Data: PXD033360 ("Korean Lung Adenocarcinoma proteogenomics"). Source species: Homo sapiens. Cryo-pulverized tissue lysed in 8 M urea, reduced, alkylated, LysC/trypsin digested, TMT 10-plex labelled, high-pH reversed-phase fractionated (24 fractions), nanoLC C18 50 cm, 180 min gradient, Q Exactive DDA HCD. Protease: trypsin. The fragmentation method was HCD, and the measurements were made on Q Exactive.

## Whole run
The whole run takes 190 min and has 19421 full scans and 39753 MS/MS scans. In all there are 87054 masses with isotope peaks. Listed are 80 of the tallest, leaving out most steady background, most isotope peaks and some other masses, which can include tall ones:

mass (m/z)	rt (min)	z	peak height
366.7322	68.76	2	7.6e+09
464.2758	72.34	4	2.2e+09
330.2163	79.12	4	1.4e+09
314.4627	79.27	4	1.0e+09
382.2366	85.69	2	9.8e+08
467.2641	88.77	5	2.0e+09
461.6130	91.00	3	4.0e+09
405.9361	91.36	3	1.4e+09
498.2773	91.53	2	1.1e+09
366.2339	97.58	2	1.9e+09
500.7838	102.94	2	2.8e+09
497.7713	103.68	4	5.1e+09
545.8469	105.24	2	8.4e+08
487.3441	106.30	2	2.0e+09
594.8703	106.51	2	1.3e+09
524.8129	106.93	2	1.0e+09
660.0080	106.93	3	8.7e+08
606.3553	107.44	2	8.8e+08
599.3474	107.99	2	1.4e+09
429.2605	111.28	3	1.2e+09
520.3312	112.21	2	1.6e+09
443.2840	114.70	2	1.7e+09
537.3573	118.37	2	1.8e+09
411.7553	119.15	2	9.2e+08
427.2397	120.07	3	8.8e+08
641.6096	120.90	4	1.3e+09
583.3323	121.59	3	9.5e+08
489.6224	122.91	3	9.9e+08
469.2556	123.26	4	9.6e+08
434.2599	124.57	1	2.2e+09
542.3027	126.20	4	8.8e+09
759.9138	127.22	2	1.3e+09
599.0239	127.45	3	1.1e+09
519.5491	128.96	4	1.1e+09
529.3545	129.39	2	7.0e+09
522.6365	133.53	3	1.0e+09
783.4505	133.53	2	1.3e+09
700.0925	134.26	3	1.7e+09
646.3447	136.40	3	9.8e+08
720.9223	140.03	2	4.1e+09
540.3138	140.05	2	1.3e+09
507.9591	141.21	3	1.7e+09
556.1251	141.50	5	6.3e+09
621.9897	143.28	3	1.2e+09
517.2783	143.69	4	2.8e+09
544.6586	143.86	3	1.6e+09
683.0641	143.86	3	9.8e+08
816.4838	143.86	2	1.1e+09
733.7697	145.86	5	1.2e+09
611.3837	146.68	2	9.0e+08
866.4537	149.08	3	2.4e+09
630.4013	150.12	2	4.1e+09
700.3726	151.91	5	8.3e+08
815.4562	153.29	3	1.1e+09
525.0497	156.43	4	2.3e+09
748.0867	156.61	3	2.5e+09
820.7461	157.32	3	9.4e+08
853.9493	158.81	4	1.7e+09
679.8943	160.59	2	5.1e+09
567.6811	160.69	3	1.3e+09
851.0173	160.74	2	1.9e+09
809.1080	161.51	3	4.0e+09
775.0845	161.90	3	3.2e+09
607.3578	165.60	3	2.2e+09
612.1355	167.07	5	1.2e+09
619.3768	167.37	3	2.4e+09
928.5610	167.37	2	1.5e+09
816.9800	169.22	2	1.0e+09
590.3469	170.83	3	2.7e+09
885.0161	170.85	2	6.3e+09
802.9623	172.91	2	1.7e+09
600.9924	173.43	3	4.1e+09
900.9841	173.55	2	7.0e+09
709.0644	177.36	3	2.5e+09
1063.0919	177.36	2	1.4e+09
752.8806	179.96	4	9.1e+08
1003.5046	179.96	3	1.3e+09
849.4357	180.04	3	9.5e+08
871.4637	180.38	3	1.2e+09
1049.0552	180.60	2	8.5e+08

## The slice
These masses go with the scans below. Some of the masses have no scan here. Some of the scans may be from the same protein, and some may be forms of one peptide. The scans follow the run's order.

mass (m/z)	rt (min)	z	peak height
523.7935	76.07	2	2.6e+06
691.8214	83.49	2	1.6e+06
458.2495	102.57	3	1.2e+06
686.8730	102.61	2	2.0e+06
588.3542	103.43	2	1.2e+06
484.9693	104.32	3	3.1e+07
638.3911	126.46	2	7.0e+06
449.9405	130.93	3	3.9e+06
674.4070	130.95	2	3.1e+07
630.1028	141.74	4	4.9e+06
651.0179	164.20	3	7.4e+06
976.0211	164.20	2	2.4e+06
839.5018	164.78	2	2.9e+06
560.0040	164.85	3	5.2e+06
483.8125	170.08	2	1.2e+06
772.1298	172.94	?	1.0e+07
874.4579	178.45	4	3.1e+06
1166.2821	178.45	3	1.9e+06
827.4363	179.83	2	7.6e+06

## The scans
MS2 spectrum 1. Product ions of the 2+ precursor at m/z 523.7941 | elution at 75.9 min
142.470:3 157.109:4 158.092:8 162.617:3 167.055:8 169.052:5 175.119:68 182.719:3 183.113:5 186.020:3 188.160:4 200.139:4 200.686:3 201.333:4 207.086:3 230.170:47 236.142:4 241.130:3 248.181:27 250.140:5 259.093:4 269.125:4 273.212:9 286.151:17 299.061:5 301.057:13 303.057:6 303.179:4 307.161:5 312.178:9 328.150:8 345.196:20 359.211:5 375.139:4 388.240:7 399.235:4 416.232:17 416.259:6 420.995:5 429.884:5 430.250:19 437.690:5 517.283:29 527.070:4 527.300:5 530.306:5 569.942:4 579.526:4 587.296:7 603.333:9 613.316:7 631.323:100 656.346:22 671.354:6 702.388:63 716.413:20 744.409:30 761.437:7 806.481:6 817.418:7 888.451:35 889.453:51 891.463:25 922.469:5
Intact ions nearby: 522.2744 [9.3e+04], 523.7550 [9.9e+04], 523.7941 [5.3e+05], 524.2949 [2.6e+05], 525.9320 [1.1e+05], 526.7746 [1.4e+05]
Putative IDs:
  [+229.1629]-DATNIQR 0.99
Matched peaks: [(175.119, "y1"), (303.179, "y2"), (416.259, "y3"), (530.306, "y4"), (702.388, "y6"), (345.196, "b1"), (416.232, "b2"), (517.283, "b3"), (631.323, "b4"), (744.409, "b5"), (157.109, "y1-H2O"), (158.092, "y1-NH3"), (286.151, "y2-NH3"), (399.235, "y3-NH3"), (613.316, "b4-H2O"), (388.240, "a2"), (603.333, "a4"), (716.413, "a5"), (230.170, "whole tag")]

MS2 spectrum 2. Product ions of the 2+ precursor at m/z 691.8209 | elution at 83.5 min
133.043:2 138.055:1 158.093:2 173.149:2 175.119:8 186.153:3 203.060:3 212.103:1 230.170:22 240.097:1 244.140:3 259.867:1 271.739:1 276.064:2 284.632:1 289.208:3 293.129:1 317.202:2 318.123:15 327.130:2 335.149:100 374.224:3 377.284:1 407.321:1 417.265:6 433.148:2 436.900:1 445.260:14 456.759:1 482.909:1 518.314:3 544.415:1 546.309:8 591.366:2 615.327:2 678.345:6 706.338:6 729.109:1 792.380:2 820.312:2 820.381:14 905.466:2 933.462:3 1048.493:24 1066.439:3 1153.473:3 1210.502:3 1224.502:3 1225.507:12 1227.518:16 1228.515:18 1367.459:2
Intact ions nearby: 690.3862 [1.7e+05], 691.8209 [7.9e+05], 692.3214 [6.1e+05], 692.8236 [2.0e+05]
Putative IDs:
  [+229.1629]-SGATC[+57.0215]NLDC[+57.0215]R 0.99
Matched peaks: [(175.119, "y1"), (335.149, "y2"), (1066.439, "y9"), (317.202, "b1"), (374.224, "b2"), (445.260, "b3"), (546.309, "b4"), (706.338, "b5"), (820.381, "b6"), (933.462, "b7"), (1048.493, "b8"), (158.093, "y1-NH3"), (318.123, "y2-NH3"), (433.148, "y3-NH3"), (820.312, "y6-NH3"), (289.208, "a1"), (417.265, "a3"), (518.314, "a4"), (678.345, "a5"), (905.466, "a7"), (276.064, "int(DC[+57.0215])"), (133.043, "Imm-C(cam)"), (230.170, "whole tag")]

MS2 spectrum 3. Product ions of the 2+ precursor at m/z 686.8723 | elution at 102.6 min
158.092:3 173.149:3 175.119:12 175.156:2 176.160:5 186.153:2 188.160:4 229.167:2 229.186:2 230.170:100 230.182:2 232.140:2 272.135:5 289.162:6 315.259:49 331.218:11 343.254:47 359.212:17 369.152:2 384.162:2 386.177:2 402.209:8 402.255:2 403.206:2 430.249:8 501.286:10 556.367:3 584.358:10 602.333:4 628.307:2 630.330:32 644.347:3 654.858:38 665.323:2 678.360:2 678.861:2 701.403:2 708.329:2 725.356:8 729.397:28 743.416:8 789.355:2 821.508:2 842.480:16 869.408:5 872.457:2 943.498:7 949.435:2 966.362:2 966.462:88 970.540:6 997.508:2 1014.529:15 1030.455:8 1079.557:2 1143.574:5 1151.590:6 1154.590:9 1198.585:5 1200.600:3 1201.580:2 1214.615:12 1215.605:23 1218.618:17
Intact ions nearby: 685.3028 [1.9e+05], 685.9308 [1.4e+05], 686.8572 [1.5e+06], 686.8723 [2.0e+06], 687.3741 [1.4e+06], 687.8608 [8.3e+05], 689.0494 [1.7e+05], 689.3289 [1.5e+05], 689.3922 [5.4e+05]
Putative IDs:
  [+229.1629]-EAAEVLQNNR 0.99
Matched peaks: [(175.119, "y1"), (289.162, "y2"), (403.206, "y3"), (644.347, "y5"), (743.416, "y6"), (872.457, "y7"), (943.498, "y8"), (1014.529, "y9"), (359.212, "b1"), (430.249, "b2"), (501.286, "b3"), (630.330, "b4"), (729.397, "b5"), (842.480, "b6"), (970.540, "b7"), (158.092, "y1-NH3"), (272.135, "y2-NH3"), (386.177, "y3-NH3"), (997.508, "y9-NH3"), (331.218, "a1"), (402.255, "a2"), (602.333, "a4"), (701.403, "a5"), (678.360, "p-NH3^2+"), (230.170, "whole tag"), (678.861, "p-NH3^2+ M+1")]

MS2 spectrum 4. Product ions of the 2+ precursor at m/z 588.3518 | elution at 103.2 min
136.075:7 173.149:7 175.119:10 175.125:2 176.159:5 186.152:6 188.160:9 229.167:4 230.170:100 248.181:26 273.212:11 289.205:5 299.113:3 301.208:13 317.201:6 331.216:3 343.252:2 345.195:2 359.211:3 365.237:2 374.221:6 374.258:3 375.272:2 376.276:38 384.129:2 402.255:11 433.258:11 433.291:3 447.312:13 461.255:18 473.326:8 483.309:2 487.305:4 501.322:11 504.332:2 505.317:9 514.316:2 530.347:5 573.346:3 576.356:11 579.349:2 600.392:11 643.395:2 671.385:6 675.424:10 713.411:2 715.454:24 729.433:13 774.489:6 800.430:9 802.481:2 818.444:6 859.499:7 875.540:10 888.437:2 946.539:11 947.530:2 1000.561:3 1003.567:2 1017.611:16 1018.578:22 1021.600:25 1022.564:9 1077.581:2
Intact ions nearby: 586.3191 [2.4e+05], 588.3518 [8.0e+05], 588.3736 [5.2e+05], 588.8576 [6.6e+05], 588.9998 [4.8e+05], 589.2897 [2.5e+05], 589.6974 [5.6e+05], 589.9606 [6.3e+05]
Putative IDs:
  [+229.1629]-SGSPLEK[+229.1629] 0.90
Matched peaks: [(376.276, "y1"), (505.317, "y2"), (715.454, "y4"), (802.481, "y5"), (859.499, "y6"), (317.201, "b1"), (374.221, "b2"), (461.255, "b3"), (671.385, "b5"), (800.430, "b6"), (487.305, "y2-H2O"), (600.392, "y3-H2O"), (289.205, "a1"), (433.258, "a3"), (643.395, "a5"), (579.349, "p-H2O^2+"), (230.170, "whole tag")]

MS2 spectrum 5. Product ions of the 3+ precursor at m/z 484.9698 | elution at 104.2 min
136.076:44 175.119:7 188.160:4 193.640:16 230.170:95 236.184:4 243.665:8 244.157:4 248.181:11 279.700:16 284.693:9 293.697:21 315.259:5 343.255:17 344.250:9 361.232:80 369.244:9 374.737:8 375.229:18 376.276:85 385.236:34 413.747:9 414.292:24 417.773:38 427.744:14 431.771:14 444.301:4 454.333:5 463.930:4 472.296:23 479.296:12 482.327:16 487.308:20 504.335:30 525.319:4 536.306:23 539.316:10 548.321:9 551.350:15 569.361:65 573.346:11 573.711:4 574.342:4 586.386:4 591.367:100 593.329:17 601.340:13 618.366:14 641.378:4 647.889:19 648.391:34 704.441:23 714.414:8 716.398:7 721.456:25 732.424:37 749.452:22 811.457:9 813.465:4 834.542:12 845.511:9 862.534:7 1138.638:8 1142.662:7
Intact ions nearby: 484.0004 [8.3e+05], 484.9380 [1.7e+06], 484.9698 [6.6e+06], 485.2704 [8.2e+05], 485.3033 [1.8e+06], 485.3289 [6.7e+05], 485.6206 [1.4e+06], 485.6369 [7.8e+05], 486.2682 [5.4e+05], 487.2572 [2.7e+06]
Putative IDs:
  [+229.1629]-RLSYISQK[+229.1629] 0.99
Matched peaks: [(376.276, "y1"), (504.335, "y2"), (591.367, "y3"), (193.640, "b1^2+"), (586.386, "b3"), (293.697, "b3^2+"), (749.452, "b4"), (375.229, "b4^2+"), (862.534, "b5"), (431.771, "b5^2+"), (539.316, "b7^2+"), (487.308, "y2-NH3"), (244.157, "y2-NH3^2+"), (574.342, "y3-NH3"), (525.319, "y7-H2O^2+"), (482.327, "b2-NH3"), (569.361, "b3-NH3"), (284.693, "b3-H2O^2+"), (732.424, "b4-NH3"), (845.511, "b5-NH3"), (721.456, "a4"), (834.542, "a5"), (479.296, "p-NH3^3+"), (136.076, "Imm-Y"), (230.170, "whole tag")]

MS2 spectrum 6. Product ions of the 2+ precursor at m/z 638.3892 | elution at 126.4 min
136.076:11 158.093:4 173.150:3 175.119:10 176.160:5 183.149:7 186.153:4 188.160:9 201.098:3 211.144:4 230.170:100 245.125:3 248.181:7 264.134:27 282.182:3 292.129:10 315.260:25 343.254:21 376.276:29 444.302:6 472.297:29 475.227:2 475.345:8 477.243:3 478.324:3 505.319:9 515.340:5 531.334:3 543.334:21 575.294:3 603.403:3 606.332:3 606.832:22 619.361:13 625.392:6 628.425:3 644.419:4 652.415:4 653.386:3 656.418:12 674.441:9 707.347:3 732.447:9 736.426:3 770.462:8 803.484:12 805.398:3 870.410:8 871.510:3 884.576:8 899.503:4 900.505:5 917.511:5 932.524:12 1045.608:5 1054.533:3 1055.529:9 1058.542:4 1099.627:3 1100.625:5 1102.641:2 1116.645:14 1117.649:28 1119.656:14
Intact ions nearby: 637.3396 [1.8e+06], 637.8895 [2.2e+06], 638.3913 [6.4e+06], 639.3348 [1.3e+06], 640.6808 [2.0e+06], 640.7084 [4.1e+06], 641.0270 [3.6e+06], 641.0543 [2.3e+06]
Putative IDs:
  [+229.1629]-IEALNEK[+229.1629] picked at isotope +1 0.99
Matched peaks: [(376.276, "y1"), (505.319, "y2"), (619.361, "y3"), (732.447, "y4"), (803.484, "y5"), (932.524, "y6"), (343.254, "b1"), (472.297, "b2"), (543.334, "b3"), (656.418, "b4"), (770.462, "b5"), (899.503, "b6"), (315.260, "a1"), (444.302, "a2"), (515.340, "a3"), (628.425, "a4"), (871.510, "a6"), (230.170, "whole tag"), (900.505, "b6 M+1")]

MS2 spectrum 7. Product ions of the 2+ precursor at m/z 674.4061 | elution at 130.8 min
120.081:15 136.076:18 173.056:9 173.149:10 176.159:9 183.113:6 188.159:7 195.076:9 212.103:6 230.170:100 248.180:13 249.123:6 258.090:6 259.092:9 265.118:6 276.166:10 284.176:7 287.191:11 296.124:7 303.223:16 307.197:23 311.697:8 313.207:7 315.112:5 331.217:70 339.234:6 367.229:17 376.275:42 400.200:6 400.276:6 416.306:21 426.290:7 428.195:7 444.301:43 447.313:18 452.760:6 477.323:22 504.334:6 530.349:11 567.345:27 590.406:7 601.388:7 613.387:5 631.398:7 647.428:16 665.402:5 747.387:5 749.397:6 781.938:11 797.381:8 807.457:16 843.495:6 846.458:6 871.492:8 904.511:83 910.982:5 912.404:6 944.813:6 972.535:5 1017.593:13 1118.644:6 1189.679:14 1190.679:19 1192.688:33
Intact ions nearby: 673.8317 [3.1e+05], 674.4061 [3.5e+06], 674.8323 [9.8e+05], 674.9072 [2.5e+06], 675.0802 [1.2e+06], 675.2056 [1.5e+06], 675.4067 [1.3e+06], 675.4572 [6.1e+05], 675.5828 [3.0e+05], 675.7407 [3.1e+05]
Putative IDs:
  [+229.1629]-TLPC[+57.0215]GLTK[+229.1629] 0.99
Matched peaks: [(376.275, "y1"), (477.323, "y2"), (590.406, "y3"), (647.428, "y4"), (807.457, "y5"), (904.511, "y6"), (452.760, "y6^2+"), (1017.593, "y7"), (331.217, "b1"), (444.301, "b2"), (871.492, "b6"), (972.535, "b7"), (426.290, "b2-H2O"), (303.223, "a1"), (416.306, "a2"), (843.495, "a6"), (665.402, "p-H2O^2+"), (258.090, "int(PC[+57.0215])"), (315.112, "int(PC[+57.0215]G)"), (428.195, "int(LPC[+57.0215]G)"), (230.170, "whole tag")]

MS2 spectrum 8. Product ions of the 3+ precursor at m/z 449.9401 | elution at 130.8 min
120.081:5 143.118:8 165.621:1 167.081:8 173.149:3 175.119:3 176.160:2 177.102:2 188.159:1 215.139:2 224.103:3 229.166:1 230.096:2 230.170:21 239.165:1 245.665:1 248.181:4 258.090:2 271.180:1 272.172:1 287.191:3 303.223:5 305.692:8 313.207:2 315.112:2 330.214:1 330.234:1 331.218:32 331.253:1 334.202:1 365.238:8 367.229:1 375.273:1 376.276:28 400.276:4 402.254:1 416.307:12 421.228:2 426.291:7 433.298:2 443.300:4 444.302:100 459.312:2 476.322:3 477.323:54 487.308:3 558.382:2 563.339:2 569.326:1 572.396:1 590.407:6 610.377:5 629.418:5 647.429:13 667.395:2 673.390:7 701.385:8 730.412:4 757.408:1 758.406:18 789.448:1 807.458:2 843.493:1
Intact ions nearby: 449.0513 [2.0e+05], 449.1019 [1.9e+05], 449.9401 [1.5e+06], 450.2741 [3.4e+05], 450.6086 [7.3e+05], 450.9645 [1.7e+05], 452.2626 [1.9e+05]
Same neutral mass as scan 7, in a different charge state and at about the same time. Shared peaks include scan 7's b1, b2, y1, y2, y3, y4 and y5.
Putative IDs:
  [+229.1629]-TLPC[+57.0215]GLTK[+229.1629] 0.99
Matched peaks: [(376.276, "y1"), (477.323, "y2"), (239.165, "y2^2+"), (590.407, "y3"), (647.429, "y4"), (807.458, "y5"), (331.218, "b1"), (444.302, "b2"), (701.385, "b4"), (758.406, "b5"), (459.312, "y2-H2O"), (572.396, "y3-H2O"), (287.191, "y3-NH3^2+"), (629.418, "y4-H2O"), (789.448, "y5-H2O"), (426.291, "b2-H2O"), (303.223, "a1"), (416.307, "a2"), (673.390, "a4"), (730.412, "a5"), (215.139, "int(LT)"), (230.096, "int(PC[+57.0215]-CO)"), (258.090, "int(PC[+57.0215])"), (315.112, "int(PC[+57.0215]G)"), (230.170, "whole tag")]

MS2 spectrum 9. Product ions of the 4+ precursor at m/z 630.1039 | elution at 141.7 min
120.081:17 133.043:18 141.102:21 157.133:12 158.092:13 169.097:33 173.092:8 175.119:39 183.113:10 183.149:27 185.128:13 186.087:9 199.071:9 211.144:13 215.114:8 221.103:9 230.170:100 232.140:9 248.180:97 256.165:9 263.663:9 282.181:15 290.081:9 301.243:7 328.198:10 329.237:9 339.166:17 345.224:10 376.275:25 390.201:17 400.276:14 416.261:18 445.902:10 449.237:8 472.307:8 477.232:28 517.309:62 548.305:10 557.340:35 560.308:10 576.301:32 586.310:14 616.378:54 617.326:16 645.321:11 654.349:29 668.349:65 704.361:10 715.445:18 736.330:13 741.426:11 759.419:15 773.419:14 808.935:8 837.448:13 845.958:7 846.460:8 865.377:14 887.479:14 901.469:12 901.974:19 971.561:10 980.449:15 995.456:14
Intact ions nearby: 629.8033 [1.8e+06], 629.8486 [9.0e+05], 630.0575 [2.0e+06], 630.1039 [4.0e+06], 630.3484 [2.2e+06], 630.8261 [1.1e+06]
Putative IDs:
  [+229.1629]-GLC[+57.0215]GSC[+57.0215]NK[+229.1629]PIAGQVVTALGR picked at isotope +1 0.99
Matched peaks: [(175.119, "y1"), (232.140, "y2"), (345.224, "y3"), (416.261, "y4"), (517.309, "y5"), (616.378, "y6"), (715.445, "y7"), (971.561, "y10"), (400.276, "b2"), (560.308, "b3"), (617.326, "b4"), (704.361, "b5"), (668.349, "b8^2+"), (773.419, "b10^2+"), (808.935, "b11^2+"), (837.448, "b12^2+"), (901.469, "b13^2+"), (158.092, "y1-NH3"), (215.114, "y2-NH3"), (328.198, "y3-NH3"), (282.181, "int(PIA)"), (133.043, "Imm-C(cam)"), (230.170, "whole tag"), (901.974, "b13^2+ M+1")]

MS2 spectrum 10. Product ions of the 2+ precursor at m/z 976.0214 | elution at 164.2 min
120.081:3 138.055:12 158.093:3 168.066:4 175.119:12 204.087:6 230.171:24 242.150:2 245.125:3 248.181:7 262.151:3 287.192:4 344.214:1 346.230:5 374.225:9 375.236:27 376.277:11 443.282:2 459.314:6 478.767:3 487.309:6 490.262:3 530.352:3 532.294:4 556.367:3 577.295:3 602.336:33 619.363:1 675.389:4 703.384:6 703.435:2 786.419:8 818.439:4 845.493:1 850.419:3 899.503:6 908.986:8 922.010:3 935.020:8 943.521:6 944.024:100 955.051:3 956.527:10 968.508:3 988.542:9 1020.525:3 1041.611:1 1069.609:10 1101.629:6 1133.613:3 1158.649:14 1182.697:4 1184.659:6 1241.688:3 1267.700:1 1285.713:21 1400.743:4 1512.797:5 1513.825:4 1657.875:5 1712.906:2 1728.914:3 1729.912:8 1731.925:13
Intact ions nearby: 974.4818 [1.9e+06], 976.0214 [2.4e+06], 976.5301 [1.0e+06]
Putative IDs:
  [+229.1629]-GSLDTM[+15.9949]LGLLQSDLSR 0.99
Matched peaks: [(175.119, "y1"), (262.151, "y2"), (375.236, "y3"), (490.262, "y4"), (577.295, "y5"), (818.439, "y7"), (988.542, "y9"), (1101.629, "y10"), (287.192, "b1"), (374.225, "b2"), (487.309, "b3"), (602.336, "b4"), (703.384, "b5"), (850.419, "b6"), (1020.525, "b8"), (1133.613, "b9"), (158.093, "y1-NH3"), (245.125, "y2-NH3"), (1184.659, "y11-CH4SO"), (1285.713, "y12-CH4SO"), (1400.743, "y13-CH4SO"), (1513.825, "y14-CH4SO"), (786.419, "b6-CH4SO"), (899.503, "b7-CH4SO"), (956.527, "b8-CH4SO"), (1069.609, "b9-CH4SO"), (1182.697, "b10-CH4SO"), (346.230, "a2"), (459.314, "a3"), (675.389, "a5"), (944.024, "p-CH4SO^2+"), (230.171, "whole tag")]

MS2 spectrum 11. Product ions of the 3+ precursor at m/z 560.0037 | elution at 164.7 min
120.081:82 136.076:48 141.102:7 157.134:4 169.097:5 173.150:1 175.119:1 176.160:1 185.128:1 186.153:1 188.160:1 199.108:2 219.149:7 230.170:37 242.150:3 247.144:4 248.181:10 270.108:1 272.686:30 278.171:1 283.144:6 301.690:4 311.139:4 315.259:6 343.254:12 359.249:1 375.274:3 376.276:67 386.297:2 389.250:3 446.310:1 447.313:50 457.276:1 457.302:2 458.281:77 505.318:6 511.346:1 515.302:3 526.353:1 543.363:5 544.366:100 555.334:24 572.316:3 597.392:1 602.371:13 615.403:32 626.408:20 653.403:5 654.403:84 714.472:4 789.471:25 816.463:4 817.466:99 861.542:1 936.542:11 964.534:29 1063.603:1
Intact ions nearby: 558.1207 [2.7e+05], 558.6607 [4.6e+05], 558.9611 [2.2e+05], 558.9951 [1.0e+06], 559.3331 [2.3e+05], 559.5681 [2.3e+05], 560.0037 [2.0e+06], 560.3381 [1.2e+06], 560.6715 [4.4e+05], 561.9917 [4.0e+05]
Putative IDs:
  [+229.1629]-LDPVYFVAPAK[+229.1629] 0.99
Matched peaks: [(376.276, "y1"), (447.313, "y2"), (544.366, "y3"), (272.686, "y3^2+"), (615.403, "y4"), (714.472, "y5"), (861.542, "y6"), (343.254, "b1"), (458.281, "b2"), (555.334, "b3"), (654.403, "b4"), (817.466, "b5"), (964.534, "b6"), (1063.603, "b7"), (359.249, "y1-NH3"), (526.353, "y3-H2O"), (597.392, "y4-H2O"), (315.259, "a1"), (626.408, "a4"), (789.471, "a5"), (936.542, "a6"), (141.102, "int(AP-CO)"), (169.097, "int(AP)"), (219.149, "int(FV-CO)"), (247.144, "int(FV)"), (283.144, "int(YF-CO)"), (311.139, "int(YF)"), (120.081, "Imm-F"), (136.076, "Imm-Y"), (230.170, "whole tag")]

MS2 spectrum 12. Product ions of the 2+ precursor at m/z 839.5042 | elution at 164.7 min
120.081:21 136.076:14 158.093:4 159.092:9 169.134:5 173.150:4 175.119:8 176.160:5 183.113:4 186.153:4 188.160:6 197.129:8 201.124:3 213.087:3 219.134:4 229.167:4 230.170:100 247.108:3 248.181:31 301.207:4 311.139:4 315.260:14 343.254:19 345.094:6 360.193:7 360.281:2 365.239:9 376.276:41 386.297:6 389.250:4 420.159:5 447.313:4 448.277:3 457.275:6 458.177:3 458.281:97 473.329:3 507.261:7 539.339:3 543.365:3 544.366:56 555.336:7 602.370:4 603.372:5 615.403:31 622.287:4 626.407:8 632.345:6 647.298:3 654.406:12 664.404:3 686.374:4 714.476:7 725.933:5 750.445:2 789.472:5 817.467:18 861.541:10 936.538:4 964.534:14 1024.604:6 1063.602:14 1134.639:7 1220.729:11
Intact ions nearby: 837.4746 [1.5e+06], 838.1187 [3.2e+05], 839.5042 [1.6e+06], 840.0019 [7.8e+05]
Same neutral mass as scan 11, in a different charge state and at about the same time. Shared peaks include scan 11's b6, b7, y1, y2, y3, y4, y5 and y6.
Putative IDs:
  [+229.1629]-LDPVYFVAPAK[+229.1629] 0.99
Matched peaks: [(376.276, "y1"), (447.313, "y2"), (544.366, "y3"), (615.403, "y4"), (714.476, "y5"), (861.541, "y6"), (1024.604, "y7"), (1220.729, "y9"), (343.254, "b1"), (458.281, "b2"), (555.336, "b3"), (654.406, "b4"), (817.467, "b5"), (964.534, "b6"), (1063.602, "b7"), (1134.639, "b8"), (315.260, "a1"), (626.407, "a4"), (789.472, "a5"), (936.538, "a6"), (169.134, "int(PV-CO)"), (197.129, "int(PV)"), (213.087, "int(DP)"), (311.139, "int(YF)"), (360.193, "int(PVY)"), (507.261, "int(PVYF)"), (120.081, "Imm-F"), (136.076, "Imm-Y"), (230.170, "whole tag")]

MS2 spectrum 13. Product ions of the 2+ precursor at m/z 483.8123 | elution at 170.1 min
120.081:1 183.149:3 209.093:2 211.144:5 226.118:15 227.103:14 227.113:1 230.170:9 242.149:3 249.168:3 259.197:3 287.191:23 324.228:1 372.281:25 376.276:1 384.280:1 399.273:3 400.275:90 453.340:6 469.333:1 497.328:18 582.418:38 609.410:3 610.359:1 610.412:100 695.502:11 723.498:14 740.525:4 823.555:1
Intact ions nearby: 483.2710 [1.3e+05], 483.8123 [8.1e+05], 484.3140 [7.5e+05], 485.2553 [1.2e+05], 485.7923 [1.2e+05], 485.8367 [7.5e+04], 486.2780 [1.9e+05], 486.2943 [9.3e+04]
Putative IDs:
  [+229.1629]-GIPLLQP 0.80
  [+229.1629]-GLPLLQP 0.15
These differ only by I and L, which have the same mass.
Matched peaks for the leading candidate: [(287.191, "b1"), (400.275, "b2"), (497.328, "b3"), (610.412, "b4"), (723.498, "b5"), (226.118, "y2-H2O"), (227.103, "y2-NH3"), (259.197, "a1"), (372.281, "a2"), (469.333, "a3"), (582.418, "a4"), (695.502, "a5"), (183.149, "int(IP-CO)"), (211.144, "int(IP)"), (242.149, "int(LQ)"), (324.228, "int(IPL)"), (230.170, "whole tag")]

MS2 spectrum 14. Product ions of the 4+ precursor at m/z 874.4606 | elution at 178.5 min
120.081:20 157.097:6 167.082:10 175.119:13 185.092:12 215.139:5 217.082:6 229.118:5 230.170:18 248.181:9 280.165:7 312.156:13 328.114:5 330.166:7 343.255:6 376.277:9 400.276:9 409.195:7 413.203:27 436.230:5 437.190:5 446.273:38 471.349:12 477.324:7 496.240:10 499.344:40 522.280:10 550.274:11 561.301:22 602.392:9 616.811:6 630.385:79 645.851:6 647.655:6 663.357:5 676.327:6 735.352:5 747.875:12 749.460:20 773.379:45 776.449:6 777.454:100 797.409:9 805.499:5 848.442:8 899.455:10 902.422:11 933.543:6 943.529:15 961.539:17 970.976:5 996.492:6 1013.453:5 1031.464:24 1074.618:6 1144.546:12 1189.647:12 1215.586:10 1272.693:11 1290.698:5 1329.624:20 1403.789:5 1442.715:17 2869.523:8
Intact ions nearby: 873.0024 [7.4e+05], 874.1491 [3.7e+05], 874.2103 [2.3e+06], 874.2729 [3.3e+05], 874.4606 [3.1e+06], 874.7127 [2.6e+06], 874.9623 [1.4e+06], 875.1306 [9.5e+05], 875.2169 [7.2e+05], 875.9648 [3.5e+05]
Putative IDs:
  [+229.1629]-LGVMFPSLDTLVLANNHLNAIEEPDDSLAR picked at isotope +1 0.98
Matched peaks: [(175.119, "y1"), (446.273, "y4"), (561.301, "y5"), (676.327, "y6"), (773.379, "y7"), (902.422, "y8"), (1031.464, "y9"), (1144.546, "y10"), (1215.586, "y11"), (1329.624, "y12"), (1442.715, "y13"), (996.492, "y18^2+"), (343.255, "b1"), (400.276, "b2"), (499.344, "b3"), (630.385, "b4"), (777.454, "b5"), (961.539, "b7"), (1074.618, "b8"), (1189.647, "b9"), (1290.698, "b10"), (1403.789, "b11"), (1013.453, "y9-H2O"), (943.529, "b7-H2O"), (1272.693, "b10-H2O"), (471.349, "a3"), (602.392, "a4"), (749.460, "a5"), (933.543, "a7"), (157.097, "int(GV)"), (167.082, "int(PS-H2O)"), (185.092, "int(PS)"), (215.139, "int(TL)"), (217.082, "int(DT)"), (229.118, "int(LD)"), (312.156, "int(LDT-H2O)"), (328.114, "int(PDD)"), (330.166, "int(LDT)"), (413.203, "int(PSLD)"), (436.230, "int(HLNA)"), (437.190, "int(ANNH)"), (120.081, "Imm-F"), (230.170, "whole tag")]

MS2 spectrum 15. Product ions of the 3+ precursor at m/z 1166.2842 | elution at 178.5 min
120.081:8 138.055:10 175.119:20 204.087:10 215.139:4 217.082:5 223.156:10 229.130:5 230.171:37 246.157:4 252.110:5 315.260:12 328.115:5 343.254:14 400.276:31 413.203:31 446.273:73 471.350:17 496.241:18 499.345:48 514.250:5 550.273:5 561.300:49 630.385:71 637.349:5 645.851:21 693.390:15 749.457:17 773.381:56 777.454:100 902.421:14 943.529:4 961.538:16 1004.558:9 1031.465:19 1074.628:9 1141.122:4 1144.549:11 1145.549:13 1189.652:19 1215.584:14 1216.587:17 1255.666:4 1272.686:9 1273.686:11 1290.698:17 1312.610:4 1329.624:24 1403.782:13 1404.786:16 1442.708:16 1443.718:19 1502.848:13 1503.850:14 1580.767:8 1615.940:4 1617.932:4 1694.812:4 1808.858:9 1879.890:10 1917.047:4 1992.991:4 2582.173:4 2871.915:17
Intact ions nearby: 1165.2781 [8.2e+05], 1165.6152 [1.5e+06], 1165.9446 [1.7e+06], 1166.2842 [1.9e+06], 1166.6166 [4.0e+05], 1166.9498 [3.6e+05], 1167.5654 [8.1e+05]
Putative IDs:
  [+229.1629]-LGVMFPSLDTLVLANN[+0.9840]HLNAIEEPDDSLAR picked at isotope +2 0.60
  [+229.1629]-LGVMFPSLDTLVLAN[+0.9840]NHLNAIEEPDDSLAR picked at isotope +2 0.20
  [+229.1629]-LGVMFPSLDTLVLANNHLNAIEEPDDSLAR picked at isotope +3 0.05
  anything else 0.15
Deamidation and a 13C precursor both add about 1 Da.
Matched peaks for the leading candidate: [(175.119, "y1"), (246.157, "y2"), (446.273, "y4"), (561.300, "y5"), (773.381, "y7"), (902.421, "y8"), (1031.465, "y9"), (1144.549, "y10"), (1215.584, "y11"), (1329.624, "y12"), (1442.708, "y13"), (1694.812, "y15"), (1808.858, "y16"), (1879.890, "y17"), (343.254, "b1"), (400.276, "b2"), (499.345, "b3"), (630.385, "b4"), (777.454, "b5"), (961.538, "b7"), (1074.628, "b8"), (1189.652, "b9"), (1290.698, "b10"), (1403.782, "b11"), (1502.848, "b12"), (1615.940, "b13"), (229.130, "y2-NH3"), (1312.610, "y12-NH3"), (943.529, "b7-H2O"), (1272.686, "b10-H2O"), (315.260, "a1"), (471.350, "a3"), (749.457, "a5"), (215.139, "int(TL)"), (217.082, "int(DT)"), (328.115, "int(PDD)"), (413.203, "int(PSLD)"), (514.250, "int(PSLDT)"), (120.081, "Imm-F"), (230.171, "whole tag"), (1145.549, "y10 M+1"), (1216.587, "y11 M+1"), (1273.686, "b10-H2O M+1"), (1404.786, "b11 M+1"), (1443.718, "y13 M+1"), (1503.850, "b12 M+1")]

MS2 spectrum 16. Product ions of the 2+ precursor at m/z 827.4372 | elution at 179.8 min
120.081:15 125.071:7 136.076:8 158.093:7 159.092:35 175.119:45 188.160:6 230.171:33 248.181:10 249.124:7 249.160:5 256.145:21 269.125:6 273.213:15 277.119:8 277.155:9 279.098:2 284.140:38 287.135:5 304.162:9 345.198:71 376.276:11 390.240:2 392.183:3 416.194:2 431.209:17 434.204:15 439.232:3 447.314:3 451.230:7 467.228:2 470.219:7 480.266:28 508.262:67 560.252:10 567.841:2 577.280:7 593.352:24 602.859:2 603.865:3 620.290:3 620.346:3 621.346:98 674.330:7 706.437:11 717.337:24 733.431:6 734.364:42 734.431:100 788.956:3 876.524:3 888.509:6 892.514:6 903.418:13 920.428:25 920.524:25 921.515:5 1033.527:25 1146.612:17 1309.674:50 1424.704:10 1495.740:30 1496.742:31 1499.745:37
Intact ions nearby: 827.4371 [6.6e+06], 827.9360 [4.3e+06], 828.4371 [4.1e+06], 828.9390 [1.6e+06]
Putative IDs:
  [+229.1629]-DYLIWPWFER 0.85
  [+229.1629]-DYLLWPWFER 0.10
These differ only by I and L, which have the same mass.
Matched peaks for the leading candidate: [(175.119, "y1"), (304.162, "y2"), (451.230, "y3"), (734.364, "y5"), (1033.527, "y7"), (1146.612, "y8"), (1309.674, "y9"), (345.198, "b1"), (508.262, "b2"), (621.346, "b3"), (734.431, "b4"), (158.093, "y1-NH3"), (287.135, "y2-NH3"), (434.204, "y3-NH3"), (620.290, "y4-NH3"), (717.337, "y5-NH3"), (903.418, "y6-NH3"), (480.266, "a2"), (593.352, "a3"), (706.437, "a4"), (249.124, "int(FE-CO)"), (249.160, "int(YL-CO)"), (256.145, "int(WP-CO)"), (277.119, "int(FE)"), (277.155, "int(YL)"), (284.140, "int(WP)"), (390.240, "int(YLI)"), (431.209, "int(PWF)"), (470.219, "int(WPW)"), (560.252, "int(PWFE)"), (120.081, "Imm-F"), (136.076, "Imm-Y"), (159.092, "Imm-W"), (230.171, "whole tag")]

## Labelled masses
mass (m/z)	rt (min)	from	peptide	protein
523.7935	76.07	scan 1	[+229.1629]-DATNIQR	SPTA1
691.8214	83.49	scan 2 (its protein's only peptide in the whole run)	[+229.1629]-SGATC[+57.0215]NLDC[+57.0215]R	MEGF6 (rests on one peptide)
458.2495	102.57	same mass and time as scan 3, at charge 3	[+229.1629]-EAAEVLQNNR	UBE2M
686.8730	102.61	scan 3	[+229.1629]-EAAEVLQNNR	UBE2M
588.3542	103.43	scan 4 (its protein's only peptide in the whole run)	[+229.1629]-SGSPLEK[+229.1629]	EIF4ENIF1 (rests on one peptide)
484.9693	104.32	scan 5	[+229.1629]-RLSYISQK[+229.1629]	LAMC2
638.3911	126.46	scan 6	[+229.1629]-IEALNEK[+229.1629] picked at isotope +1	SPTA1
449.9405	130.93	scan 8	[+229.1629]-TLPC[+57.0215]GLTK[+229.1629]	LAMC2
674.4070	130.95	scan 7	[+229.1629]-TLPC[+57.0215]GLTK[+229.1629]	LAMC2
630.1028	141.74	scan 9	[+229.1629]-GLC[+57.0215]GSC[+57.0215]NK[+229.1629]PIAGQVVTALGR picked at isotope +1	TGFB1I1
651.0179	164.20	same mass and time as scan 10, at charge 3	[+229.1629]-GSLDTM[+15.9949]LGLLQSDLSR	TGFB1I1
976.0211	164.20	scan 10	[+229.1629]-GSLDTM[+15.9949]LGLLQSDLSR	TGFB1I1
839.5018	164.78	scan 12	[+229.1629]-LDPVYFVAPAK[+229.1629]	LAMC2
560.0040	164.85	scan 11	[+229.1629]-LDPVYFVAPAK[+229.1629]	LAMC2
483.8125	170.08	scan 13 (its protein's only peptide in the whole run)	[+229.1629]-GIPLLQP (I or L uncertain)	TBCEL (or a close relative) (rests on one peptide)
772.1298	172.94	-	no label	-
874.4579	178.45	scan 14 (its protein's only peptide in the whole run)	[+229.1629]-LGVMFPSLDTLVLANNHLNAIEEPDDSLAR picked at isotope +1	TBCEL (rests on one peptide)
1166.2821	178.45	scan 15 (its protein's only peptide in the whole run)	[+229.1629]-LGVMFPSLDTLVLANN[+0.9840]HLNAIEEPDDSLAR picked at isotope +2 (uncertain)	TBCEL (rests on one peptide)
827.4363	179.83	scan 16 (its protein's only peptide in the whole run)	[+229.1629]-DYLIWPWFER	GSTO1 (or a close relative) (rests on one peptide)

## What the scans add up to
- Scans 1 and 6: 2 peptides of Spectrin alpha chain, erythrocytic 1 (SPTA1, P02549). These scans cover residues 1530-1536 and 1903-1909 of its 2419 residues.
- Scans 5, 7, 8, 11 and 12: 3 peptides of Laminin subunit gamma-2 (LAMC2, Q13753). These scans cover residues 246-256, 306-313 and 975-982 of its 1193 residues.
- Scans 9 and 10: 2 peptides of Transforming growth factor beta-1-induced transcript 1 protein (TGFB1I1, O43294). These scans cover residues 202-217 and 226-245 of its 461 residues.
- Scans 13, 14 and 15: 2 peptides of Tubulin-specific chaperone cofactor E-like protein (TBCEL, Q5QJ74). These scans cover residues 195-224 and 261-267 of its 424 residues. 1 of the peptides could also come from a close relative.